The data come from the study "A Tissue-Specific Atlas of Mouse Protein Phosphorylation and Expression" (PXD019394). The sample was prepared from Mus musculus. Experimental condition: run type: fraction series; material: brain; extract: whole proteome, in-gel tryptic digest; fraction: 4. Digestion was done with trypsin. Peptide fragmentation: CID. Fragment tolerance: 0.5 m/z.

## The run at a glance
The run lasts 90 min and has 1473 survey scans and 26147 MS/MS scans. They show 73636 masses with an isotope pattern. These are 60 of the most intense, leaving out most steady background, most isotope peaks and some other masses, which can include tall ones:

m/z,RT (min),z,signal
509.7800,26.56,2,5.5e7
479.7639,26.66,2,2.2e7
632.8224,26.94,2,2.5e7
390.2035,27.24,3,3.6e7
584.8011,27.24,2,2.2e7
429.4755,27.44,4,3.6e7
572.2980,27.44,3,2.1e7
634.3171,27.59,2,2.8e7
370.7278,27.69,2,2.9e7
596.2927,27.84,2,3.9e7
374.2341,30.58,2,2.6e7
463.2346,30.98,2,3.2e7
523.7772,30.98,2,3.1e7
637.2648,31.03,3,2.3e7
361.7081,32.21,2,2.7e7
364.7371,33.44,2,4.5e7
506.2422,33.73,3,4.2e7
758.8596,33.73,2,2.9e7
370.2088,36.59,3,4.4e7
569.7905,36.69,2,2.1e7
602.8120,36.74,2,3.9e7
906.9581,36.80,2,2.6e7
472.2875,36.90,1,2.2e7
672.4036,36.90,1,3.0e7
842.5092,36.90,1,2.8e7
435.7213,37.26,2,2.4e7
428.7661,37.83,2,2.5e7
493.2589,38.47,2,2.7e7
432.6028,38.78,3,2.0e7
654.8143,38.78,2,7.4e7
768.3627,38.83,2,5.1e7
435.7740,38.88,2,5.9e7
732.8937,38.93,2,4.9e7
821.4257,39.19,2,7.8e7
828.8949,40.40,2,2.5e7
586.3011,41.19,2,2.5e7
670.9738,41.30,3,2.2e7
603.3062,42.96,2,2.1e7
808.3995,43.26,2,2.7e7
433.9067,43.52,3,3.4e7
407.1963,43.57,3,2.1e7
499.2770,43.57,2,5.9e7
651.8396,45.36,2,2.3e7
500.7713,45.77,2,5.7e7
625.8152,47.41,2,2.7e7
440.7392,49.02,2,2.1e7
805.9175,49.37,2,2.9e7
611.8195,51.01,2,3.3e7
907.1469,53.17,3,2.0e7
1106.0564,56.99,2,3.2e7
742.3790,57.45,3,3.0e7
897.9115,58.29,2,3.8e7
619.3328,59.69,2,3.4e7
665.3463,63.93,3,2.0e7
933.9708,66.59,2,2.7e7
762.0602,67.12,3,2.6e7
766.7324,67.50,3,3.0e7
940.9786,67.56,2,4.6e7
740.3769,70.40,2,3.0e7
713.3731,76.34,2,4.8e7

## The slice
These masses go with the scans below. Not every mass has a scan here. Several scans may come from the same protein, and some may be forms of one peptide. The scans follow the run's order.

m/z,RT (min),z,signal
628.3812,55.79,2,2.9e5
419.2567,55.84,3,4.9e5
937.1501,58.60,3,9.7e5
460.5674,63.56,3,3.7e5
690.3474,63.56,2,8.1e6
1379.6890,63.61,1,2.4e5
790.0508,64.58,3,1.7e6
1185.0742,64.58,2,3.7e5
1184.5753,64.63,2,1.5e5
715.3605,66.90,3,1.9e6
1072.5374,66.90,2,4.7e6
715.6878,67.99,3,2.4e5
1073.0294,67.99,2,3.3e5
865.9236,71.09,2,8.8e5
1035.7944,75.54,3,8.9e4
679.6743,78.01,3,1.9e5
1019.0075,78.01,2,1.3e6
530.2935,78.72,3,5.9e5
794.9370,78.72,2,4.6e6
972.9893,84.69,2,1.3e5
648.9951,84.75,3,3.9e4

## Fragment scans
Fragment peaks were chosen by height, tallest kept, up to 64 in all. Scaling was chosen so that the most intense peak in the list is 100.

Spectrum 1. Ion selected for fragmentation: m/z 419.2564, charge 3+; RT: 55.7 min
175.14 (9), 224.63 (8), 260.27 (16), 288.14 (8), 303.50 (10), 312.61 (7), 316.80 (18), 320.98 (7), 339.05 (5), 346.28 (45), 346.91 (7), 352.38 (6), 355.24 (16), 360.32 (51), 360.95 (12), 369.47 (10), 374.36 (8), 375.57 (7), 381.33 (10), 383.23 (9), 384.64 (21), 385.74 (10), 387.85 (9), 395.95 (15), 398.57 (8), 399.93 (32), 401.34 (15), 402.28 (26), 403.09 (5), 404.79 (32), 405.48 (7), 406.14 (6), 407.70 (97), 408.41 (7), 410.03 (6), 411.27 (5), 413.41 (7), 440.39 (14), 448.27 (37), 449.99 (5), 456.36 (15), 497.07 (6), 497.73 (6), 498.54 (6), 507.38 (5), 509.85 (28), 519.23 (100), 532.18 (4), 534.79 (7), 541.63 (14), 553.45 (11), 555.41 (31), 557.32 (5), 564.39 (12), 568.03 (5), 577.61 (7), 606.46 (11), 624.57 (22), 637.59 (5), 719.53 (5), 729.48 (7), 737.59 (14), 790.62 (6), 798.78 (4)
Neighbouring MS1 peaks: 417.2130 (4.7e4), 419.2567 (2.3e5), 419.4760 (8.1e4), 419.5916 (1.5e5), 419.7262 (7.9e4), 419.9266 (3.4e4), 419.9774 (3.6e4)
Peptide: KVVLPSLAC(+57.02)LR 99%
Protein: 1-phosphatidylinositol 4,5-bisphosphate phosphodiesterase beta-1 (Plcb1, Q9Z1B3)
Identified fragments:
175.14 y1
288.14 y2
448.27 y3
224.63 y3²⁺
519.23 y4
316.80 y5²⁺
360.32 y6²⁺
564.39 y10²⁺
440.39 b4
624.57 b6
737.59 b7
369.47 b7²⁺
404.79 b8²⁺
541.63 b10²⁺
399.93 y7-H2O²⁺
456.36 y8-H2O²⁺
555.41 y10-H2O²⁺
606.46 b6-H2O
790.62 b8-H2O
395.95 b8-H2O²⁺
260.27 b5-H2O²⁺ or y4²⁺

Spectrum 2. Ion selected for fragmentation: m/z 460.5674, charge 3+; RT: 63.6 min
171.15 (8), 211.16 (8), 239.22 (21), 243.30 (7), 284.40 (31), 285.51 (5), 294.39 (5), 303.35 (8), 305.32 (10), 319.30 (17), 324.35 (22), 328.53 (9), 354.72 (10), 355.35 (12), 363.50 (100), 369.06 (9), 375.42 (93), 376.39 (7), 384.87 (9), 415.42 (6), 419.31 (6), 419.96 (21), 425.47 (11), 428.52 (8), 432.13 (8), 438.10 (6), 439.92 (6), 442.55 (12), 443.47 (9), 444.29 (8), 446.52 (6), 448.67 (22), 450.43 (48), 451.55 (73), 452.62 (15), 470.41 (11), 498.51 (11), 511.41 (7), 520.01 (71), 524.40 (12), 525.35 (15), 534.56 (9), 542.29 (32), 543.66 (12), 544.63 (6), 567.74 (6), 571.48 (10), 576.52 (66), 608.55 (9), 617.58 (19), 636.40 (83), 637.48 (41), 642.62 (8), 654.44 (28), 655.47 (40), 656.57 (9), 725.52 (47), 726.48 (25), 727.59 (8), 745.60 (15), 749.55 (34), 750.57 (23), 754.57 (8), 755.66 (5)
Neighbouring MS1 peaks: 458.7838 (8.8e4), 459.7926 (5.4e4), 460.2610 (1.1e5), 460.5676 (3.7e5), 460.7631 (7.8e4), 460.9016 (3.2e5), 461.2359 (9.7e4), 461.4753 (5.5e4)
Peptide: EVIEAIAEC(+57.02)AFK 99%
Protein: 1-phosphatidylinositol 4,5-bisphosphate phosphodiesterase beta-1 (Plcb1, Q9Z1B3)
Identified fragments:
294.39 y2
525.35 y4
654.44 y5
725.52 y6
363.50 y6²⁺
419.96 y7²⁺
520.01 y9²⁺
576.52 y10²⁺
542.29 b5
655.47 b6
328.53 b6²⁺
428.52 b8²⁺
211.16 b2-H2O
324.35 b3-H2O
524.40 b5-H2O
608.55 b11-H2O²⁺
656.57 b6 13C

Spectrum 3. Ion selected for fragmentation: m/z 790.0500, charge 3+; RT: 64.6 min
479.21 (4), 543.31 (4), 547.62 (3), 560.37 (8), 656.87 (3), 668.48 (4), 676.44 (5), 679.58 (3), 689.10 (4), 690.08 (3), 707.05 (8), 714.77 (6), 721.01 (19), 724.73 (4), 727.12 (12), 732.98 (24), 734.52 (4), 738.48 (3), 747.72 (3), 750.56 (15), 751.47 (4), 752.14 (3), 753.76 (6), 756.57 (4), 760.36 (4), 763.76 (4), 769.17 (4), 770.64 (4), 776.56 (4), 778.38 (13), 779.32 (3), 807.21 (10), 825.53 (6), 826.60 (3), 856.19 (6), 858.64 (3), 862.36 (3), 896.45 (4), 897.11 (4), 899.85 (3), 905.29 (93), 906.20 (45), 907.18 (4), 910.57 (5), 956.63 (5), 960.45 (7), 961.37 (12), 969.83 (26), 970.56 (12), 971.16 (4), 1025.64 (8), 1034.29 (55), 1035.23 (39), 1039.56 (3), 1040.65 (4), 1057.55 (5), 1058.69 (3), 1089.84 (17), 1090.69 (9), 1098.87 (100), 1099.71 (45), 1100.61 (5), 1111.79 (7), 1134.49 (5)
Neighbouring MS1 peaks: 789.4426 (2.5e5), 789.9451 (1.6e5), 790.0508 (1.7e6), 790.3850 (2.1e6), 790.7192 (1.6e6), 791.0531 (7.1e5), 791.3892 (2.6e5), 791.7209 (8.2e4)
Peptide: TAEEEPVITHGFTMTTEISFK 99%
Protein: 1-phosphatidylinositol 4,5-bisphosphate phosphodiesterase beta-1 (Plcb1, Q9Z1B3)
Identified fragments:
825.53 y7
956.63 y8
1057.55 y9
750.56 y13²⁺
807.21 y14²⁺
905.29 y16²⁺
969.83 y17²⁺
1034.29 y18²⁺
1098.87 y19²⁺
732.98 y19³⁺
560.37 b5
970.56 b9
1089.84 y19-H2O²⁺
826.60 y7 13C
1058.69 y9 13C

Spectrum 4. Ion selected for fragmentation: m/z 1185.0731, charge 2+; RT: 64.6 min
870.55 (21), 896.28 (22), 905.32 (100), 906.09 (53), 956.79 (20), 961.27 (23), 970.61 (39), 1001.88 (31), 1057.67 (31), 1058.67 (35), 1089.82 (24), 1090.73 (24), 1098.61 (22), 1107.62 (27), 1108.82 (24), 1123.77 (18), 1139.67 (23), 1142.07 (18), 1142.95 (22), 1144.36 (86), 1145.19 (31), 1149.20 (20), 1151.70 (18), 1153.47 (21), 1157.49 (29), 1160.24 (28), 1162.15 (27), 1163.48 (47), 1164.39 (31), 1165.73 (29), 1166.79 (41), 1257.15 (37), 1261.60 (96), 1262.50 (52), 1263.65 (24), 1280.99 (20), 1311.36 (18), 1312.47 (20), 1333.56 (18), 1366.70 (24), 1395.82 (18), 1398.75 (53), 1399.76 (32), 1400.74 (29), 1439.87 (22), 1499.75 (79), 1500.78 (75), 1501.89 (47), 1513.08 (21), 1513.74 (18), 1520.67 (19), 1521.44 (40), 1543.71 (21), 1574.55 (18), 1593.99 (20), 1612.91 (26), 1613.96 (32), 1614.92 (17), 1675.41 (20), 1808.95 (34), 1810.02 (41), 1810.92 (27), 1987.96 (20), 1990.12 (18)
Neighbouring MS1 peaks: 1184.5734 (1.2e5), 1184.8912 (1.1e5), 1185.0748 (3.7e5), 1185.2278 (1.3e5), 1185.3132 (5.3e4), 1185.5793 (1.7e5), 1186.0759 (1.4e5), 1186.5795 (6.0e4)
Peptide: TAEEEPVITHGFTMTTEISFK picked at isotope +1 99%
Protein: 1-phosphatidylinositol 4,5-bisphosphate phosphodiesterase beta-1 (Plcb1, Q9Z1B3)
Identified fragments:
1057.67 y9
1261.60 y11
1398.75 y12
1499.75 y13
1612.91 y14
1808.95 y16
905.32 y16²⁺
1098.61 y19²⁺
970.61 b9
1107.62 b10
1543.71 b14
1987.96 b18
1108.82 b10 13C
1262.50 y11 13C
1399.76 y12 13C
1500.78 y13 13C
1613.96 y14 13C
1810.02 y16 13C

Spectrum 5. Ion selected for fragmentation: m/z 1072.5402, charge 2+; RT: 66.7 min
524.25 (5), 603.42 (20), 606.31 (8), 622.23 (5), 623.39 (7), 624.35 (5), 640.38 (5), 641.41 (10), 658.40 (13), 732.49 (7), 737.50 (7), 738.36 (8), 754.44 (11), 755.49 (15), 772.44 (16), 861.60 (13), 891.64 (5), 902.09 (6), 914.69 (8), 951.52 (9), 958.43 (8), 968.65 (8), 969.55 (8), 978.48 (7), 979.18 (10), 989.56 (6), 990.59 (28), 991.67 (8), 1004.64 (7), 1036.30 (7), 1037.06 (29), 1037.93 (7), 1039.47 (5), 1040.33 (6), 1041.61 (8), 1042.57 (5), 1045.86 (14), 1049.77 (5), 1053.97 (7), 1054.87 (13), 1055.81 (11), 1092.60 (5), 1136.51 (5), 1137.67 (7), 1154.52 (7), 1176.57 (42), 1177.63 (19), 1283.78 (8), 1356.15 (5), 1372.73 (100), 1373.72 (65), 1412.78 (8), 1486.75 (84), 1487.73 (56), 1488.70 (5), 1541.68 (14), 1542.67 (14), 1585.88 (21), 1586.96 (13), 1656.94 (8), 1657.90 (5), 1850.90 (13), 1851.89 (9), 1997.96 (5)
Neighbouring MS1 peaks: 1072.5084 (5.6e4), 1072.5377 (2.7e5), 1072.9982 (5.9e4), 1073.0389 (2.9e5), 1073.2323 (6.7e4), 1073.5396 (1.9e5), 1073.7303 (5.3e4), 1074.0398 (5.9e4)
Peptide: TSQGNAVNPVWEEEPIVFK 99%
Protein: 1-phosphatidylinositol 4,5-bisphosphate phosphodiesterase beta-1 (Plcb1, Q9Z1B3)
Identified fragments:
603.42 y5
732.49 y6
861.60 y7
990.59 y8
1176.57 y9
1372.73 y11
1486.75 y12
1585.88 y13
1656.94 y14
914.69 y16²⁺
978.48 y17²⁺
658.40 b7
772.44 b8
968.65 b10
1154.52 b11
1283.78 b12
1412.78 b13
1541.68 b14
1850.90 b17
1997.96 b18
640.38 b7-H2O
641.41 b7-NH3
754.44 b8-H2O
755.49 b8-NH3
951.52 b10-NH3
1136.51 b11-H2O
1137.67 b11-NH3
991.67 y8 13C
1177.63 y9 13C
1373.72 y11 13C
1487.73 y12 13C
1542.67 b14 13C
1586.96 y13 13C
1657.90 y14 13C
1851.89 b17 13C

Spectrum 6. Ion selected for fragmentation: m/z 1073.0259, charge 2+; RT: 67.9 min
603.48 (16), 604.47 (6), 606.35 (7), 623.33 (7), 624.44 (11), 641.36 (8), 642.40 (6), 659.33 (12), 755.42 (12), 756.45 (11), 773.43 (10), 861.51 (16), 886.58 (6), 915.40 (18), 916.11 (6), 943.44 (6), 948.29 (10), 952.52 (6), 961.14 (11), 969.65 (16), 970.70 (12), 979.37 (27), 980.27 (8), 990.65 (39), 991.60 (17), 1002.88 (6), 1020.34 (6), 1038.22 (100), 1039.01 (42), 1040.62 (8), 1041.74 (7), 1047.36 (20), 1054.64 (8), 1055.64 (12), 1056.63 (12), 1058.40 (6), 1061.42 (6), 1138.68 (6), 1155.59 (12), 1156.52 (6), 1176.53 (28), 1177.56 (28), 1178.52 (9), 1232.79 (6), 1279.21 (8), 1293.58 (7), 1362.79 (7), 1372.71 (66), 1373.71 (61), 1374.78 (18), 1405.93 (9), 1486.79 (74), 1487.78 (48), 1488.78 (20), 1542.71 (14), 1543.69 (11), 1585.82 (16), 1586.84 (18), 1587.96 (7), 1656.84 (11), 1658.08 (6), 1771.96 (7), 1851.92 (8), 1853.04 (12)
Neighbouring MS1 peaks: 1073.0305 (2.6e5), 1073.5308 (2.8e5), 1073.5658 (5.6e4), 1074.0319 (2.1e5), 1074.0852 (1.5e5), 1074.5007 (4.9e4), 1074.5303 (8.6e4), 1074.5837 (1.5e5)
Against scan 5, the neutral mass is about 0.97 Da heavier. Shared peaks include scan 5's y5, y7, y8, y9, y11, y12, y13 and y14.
Peptide: TSQGN(+0.98)AVNPVWEEEPIVFK 90%; TSQ(+0.98)GNAVNPVWEEEPIVFK 5%
Protein: 1-phosphatidylinositol 4,5-bisphosphate phosphodiesterase beta-1 (Plcb1, Q9Z1B3)
Identified fragments (best match):
603.48 y5
861.51 y7
990.65 y8
1176.53 y9
1372.71 y11
1486.79 y12
1585.82 y13
1656.84 y14
1771.96 y15
886.58 y15²⁺
979.37 y17²⁺
659.33 b7
773.43 b8
1155.59 b11
1542.71 b14
1851.92 b17
641.36 b7-H2O
755.42 b8-H2O
952.52 b10-NH3
1138.68 b11-NH3
604.47 y5 13C
991.60 y8 13C
1156.52 b11 13C
1373.71 y11 13C
1487.78 y12 13C
1543.69 b14 13C
1586.84 y13 13C

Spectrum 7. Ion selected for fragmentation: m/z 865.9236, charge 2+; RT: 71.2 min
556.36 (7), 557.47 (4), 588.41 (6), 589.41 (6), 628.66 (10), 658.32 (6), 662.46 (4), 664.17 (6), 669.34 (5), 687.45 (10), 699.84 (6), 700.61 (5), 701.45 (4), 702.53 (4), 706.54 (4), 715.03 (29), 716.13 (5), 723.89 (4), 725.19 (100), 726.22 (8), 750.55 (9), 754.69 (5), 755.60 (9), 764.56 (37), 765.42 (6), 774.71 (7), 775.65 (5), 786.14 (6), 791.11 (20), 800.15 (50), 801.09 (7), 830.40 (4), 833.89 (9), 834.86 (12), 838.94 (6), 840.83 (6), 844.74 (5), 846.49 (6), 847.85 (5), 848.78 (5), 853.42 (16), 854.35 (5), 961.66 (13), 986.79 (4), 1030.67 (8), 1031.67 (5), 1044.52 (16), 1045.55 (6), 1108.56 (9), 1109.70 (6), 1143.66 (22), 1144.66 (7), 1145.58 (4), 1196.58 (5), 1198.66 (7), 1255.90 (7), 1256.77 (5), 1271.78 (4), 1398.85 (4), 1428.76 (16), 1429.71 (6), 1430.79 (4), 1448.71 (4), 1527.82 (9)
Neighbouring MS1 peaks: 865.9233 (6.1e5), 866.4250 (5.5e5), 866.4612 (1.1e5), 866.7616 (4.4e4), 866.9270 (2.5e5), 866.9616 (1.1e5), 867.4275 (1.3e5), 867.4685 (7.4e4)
Peptide: HFDPFTEGIVDGIVAN 90%
Protein: 1-phosphatidylinositol 4,5-bisphosphate phosphodiesterase beta-1 (Plcb1, Q9Z1B3)
Identified fragments:
588.41 y6
687.45 y7
1044.52 b9
1143.66 b10
1428.76 b13
715.03 b13²⁺
1527.82 b14
764.56 b14²⁺
800.15 b15²⁺
669.34 y7-H2O
755.60 b14-H2O²⁺
791.11 b15-H2O²⁺
846.49 a7
1045.55 b9 13C
1144.66 b10 13C

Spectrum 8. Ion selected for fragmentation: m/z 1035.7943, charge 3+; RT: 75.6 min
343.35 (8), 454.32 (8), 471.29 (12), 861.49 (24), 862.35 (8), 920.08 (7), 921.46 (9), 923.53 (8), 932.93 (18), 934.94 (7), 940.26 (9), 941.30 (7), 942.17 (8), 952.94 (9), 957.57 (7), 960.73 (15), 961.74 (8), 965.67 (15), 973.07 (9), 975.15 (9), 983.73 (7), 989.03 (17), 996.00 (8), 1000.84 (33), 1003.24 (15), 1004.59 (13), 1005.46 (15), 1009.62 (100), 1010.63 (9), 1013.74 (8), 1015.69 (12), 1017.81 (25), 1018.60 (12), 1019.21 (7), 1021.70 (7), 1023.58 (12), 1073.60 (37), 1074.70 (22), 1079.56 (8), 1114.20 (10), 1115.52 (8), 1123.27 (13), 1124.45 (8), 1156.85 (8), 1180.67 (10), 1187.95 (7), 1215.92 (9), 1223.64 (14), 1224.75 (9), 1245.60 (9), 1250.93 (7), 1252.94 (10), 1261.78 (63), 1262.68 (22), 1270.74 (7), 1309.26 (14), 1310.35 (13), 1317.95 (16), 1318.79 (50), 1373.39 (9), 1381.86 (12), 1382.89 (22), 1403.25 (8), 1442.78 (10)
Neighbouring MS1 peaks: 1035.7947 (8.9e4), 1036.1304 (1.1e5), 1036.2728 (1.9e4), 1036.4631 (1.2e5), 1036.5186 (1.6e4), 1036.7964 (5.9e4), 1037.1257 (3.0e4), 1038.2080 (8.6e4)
Peptide: SSM(+15.99)DEGTAGSEAMATEEMSNLVNYIQPVK 60%; SSMDEGTAGSEAM(+15.99)ATEEMSNLVNYIQPVK 20%; SSMDEGTAGSEAMATEEM(+15.99)SNLVNYIQPVK 5%
Protein: 1-phosphatidylinositol 4,5-bisphosphate phosphodiesterase beta-1 (Plcb1, Q9Z1B3)
Identified fragments (best match):
343.35 y3
471.29 y4
861.49 y7
960.73 y8
1073.60 y9
1270.74 y24²⁺
1123.27 b22²⁺
1261.78 b24²⁺
1317.95 b25²⁺
454.32 y4-NH3
975.15 y17-H2O²⁺
1114.20 b22-H2O²⁺
1309.26 b25-H2O²⁺
862.35 y7 13C
961.74 y8 13C
1074.70 y9 13C

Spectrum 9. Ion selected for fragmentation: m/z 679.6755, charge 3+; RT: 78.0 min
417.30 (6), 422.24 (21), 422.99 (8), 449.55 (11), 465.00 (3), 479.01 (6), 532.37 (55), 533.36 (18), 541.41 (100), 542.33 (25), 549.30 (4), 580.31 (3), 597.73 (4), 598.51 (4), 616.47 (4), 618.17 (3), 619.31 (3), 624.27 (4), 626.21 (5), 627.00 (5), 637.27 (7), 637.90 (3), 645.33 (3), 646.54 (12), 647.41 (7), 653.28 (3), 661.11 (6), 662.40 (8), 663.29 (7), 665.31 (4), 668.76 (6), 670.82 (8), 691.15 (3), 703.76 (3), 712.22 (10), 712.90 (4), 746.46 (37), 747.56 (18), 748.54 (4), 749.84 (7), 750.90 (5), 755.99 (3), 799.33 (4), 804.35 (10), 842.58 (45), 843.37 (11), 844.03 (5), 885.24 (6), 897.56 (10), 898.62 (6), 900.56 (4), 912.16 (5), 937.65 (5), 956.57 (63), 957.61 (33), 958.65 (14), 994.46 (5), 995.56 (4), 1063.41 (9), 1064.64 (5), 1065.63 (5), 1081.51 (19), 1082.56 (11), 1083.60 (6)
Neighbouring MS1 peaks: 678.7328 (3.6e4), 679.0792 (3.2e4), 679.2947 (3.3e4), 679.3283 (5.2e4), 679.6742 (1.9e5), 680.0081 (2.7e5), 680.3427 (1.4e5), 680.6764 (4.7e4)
Peptide: YPLESGVPLPSPMDLMYK 90%
Protein: 1-phosphatidylinositol 4,5-bisphosphate phosphodiesterase beta-1 (Plcb1, Q9Z1B3)
Identified fragments:
897.56 y7
449.55 y7²⁺
1081.51 y9
541.41 y9²⁺
646.54 y11²⁺
746.46 b7
422.24 b8²⁺
956.57 b9
532.37 y9-H2O²⁺
747.56 b7 13C
898.62 y7 13C
957.61 b9 13C
1082.56 y9 13C

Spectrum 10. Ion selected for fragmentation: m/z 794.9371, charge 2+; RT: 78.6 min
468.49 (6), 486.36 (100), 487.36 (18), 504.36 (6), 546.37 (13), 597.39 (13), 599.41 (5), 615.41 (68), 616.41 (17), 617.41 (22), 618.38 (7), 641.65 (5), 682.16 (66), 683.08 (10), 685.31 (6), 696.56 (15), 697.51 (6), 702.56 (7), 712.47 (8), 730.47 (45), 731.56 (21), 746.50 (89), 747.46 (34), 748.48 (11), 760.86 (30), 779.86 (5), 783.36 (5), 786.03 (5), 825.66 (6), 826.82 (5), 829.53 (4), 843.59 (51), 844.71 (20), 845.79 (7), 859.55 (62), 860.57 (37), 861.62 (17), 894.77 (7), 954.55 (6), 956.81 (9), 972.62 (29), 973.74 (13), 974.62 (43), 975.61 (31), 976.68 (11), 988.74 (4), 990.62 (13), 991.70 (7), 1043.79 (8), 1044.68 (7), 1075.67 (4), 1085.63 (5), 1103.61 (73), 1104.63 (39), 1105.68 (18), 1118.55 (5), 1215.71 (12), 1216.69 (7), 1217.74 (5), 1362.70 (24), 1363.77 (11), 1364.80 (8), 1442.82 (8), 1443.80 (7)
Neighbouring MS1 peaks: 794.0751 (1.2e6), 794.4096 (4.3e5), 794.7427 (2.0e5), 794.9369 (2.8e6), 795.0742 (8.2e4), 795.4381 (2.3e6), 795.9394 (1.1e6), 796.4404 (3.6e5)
Peptide: LIFGDALLMEPLEK 99%
Protein: 1-phosphatidylinositol 4,5-bisphosphate phosphodiesterase beta-1 (Plcb1, Q9Z1B3)
Identified fragments:
486.36 y4
615.41 y5
746.50 y6
859.55 y7
972.62 y8
1043.79 y9
1215.71 y11
1362.70 y12
682.16 y12²⁺
546.37 b5
617.41 b6
730.47 b7
843.59 b8
974.62 b9
1103.61 b10
1442.82 b13
468.49 y4-H2O
597.39 y5-H2O
954.55 y8-H2O
599.41 b6-H2O
712.47 b7-H2O
825.66 b8-H2O
1085.63 b10-H2O
702.56 a7
1075.67 a10
786.03 precursor-H2O²⁺
487.36 y4 13C
616.41 y5 13C
618.38 b6 13C
731.56 b7 13C
747.46 y6 13C
844.71 b8 13C
860.57 y7 13C
973.74 y8 13C
975.61 b9 13C
1104.63 b10 13C
1216.69 y11 13C
1363.77 y12 13C
1443.80 b13 13C

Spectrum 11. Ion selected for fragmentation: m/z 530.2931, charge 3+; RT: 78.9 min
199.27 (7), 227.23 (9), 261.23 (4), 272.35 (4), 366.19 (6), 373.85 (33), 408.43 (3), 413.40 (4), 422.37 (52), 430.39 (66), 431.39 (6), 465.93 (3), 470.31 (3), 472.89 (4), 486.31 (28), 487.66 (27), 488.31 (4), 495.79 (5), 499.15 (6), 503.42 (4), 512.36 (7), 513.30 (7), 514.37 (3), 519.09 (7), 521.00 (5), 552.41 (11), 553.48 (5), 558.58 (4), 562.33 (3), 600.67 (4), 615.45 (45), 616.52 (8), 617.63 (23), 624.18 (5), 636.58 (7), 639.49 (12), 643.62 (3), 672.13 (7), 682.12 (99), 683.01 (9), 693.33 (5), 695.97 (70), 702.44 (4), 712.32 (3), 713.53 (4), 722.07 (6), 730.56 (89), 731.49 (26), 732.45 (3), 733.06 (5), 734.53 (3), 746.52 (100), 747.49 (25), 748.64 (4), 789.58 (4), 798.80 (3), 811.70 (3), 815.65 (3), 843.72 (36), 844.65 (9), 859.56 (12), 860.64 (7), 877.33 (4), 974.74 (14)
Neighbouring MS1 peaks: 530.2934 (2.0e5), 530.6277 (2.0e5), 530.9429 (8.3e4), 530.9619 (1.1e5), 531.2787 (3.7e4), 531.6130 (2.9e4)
The same neutral mass as scan 10, at another charge and at about the same time. Shared peaks include that scan's b7, b8, b9, y4, y5, y6, y7 and y12²⁺.
Peptide: LIFGDALLMEPLEK 99%
Protein: 1-phosphatidylinositol 4,5-bisphosphate phosphodiesterase beta-1 (Plcb1, Q9Z1B3)
Identified fragments:
486.31 y4
615.45 y5
746.52 y6
373.85 y6²⁺
859.56 y7
430.39 y7²⁺
682.12 y12²⁺
227.23 b2
617.63 b6
730.56 b7
843.72 b8
422.37 b8²⁺
974.74 b9
552.41 b10²⁺
199.27 a2
616.52 y5 13C
731.49 b7 13C
747.49 y6 13C
844.65 b8 13C
860.64 y7 13C

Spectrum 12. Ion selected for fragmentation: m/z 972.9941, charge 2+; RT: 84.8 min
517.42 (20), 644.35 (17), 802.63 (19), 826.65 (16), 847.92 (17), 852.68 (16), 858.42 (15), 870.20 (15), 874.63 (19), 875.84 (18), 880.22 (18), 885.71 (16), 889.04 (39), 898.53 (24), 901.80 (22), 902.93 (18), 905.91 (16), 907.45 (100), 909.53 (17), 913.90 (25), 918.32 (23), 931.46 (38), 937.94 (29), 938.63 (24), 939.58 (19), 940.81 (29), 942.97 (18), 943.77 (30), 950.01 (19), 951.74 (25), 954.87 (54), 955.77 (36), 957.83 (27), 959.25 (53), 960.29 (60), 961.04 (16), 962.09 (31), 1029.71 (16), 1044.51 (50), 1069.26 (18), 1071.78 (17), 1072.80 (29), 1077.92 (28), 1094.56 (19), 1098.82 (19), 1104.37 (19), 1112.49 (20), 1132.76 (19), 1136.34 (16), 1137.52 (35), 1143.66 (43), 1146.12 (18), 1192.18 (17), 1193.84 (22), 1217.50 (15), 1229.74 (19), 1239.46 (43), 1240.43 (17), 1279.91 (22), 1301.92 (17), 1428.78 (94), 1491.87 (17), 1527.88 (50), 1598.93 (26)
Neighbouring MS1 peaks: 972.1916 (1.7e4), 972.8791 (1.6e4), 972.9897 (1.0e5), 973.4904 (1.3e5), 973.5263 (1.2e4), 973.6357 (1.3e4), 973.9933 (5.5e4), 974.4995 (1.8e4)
Against scan 7, this peptide measures about 214.14 Da heavier. Shared peaks include scan 7's b9, b10, b13 and b14. Moved by the same mass, divided by the ion's charge: that scan's b15²⁺ to 907.45 (b17²⁺ here), y6 to 802.63 (y8 here).
Peptide: HFDPFTEGIVDGIVANTL 99%
Protein: 1-phosphatidylinositol 4,5-bisphosphate phosphodiesterase beta-1 (Plcb1, Q9Z1B3)
Identified fragments:
517.42 y5
802.63 y8
1071.78 y11
1301.92 y13
644.35 b5
931.46 b8
1044.51 b9
1143.66 b10
1428.78 b13
1527.88 b14
1598.93 b15
907.45 b17²⁺

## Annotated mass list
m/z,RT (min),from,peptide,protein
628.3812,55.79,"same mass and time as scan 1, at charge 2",KVVLPSLAC(+57.02)LR,Plcb1
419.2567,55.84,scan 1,KVVLPSLAC(+57.02)LR,Plcb1
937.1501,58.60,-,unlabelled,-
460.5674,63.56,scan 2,EVIEAIAEC(+57.02)AFK,Plcb1
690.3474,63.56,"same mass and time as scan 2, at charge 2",EVIEAIAEC(+57.02)AFK,Plcb1
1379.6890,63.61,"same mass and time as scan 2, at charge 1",EVIEAIAEC(+57.02)AFK,Plcb1
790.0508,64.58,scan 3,TAEEEPVITHGFTMTTEISFK,Plcb1
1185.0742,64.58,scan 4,TAEEEPVITHGFTMTTEISFK picked at isotope +1,Plcb1
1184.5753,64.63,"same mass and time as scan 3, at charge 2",TAEEEPVITHGFTMTTEISFK,Plcb1
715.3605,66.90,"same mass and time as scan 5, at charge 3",TSQGNAVNPVWEEEPIVFK,Plcb1
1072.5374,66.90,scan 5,TSQGNAVNPVWEEEPIVFK,Plcb1
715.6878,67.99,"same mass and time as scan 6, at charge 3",TSQGN(+0.98)AVNPVWEEEPIVFK (site uncertain),Plcb1
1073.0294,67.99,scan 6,TSQGN(+0.98)AVNPVWEEEPIVFK (site uncertain),Plcb1
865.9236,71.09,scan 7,HFDPFTEGIVDGIVAN,Plcb1
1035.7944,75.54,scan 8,SSM(+15.99)DEGTAGSEAMATEEMSNLVNYIQPVK (site uncertain),Plcb1
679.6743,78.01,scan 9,YPLESGVPLPSPMDLMYK,Plcb1
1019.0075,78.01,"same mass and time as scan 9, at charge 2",YPLESGVPLPSPMDLMYK,Plcb1
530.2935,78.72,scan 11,LIFGDALLMEPLEK,Plcb1
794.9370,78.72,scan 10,LIFGDALLMEPLEK,Plcb1
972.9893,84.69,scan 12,HFDPFTEGIVDGIVANTL,Plcb1
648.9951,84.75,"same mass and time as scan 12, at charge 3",HFDPFTEGIVDGIVANTL,Plcb1

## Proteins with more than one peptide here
- Scans 1, 2, 3, 4, 5, 6, 7, 8, 9, 10, 11 and 12: 9 peptides of 1-phosphatidylinositol 4,5-bisphosphate phosphodiesterase beta-1 (Plcb1, Q9Z1B3). These scans cover residues 369-401, 430-461, 523-551, 661-678 and 717-746 of its 1216 residues.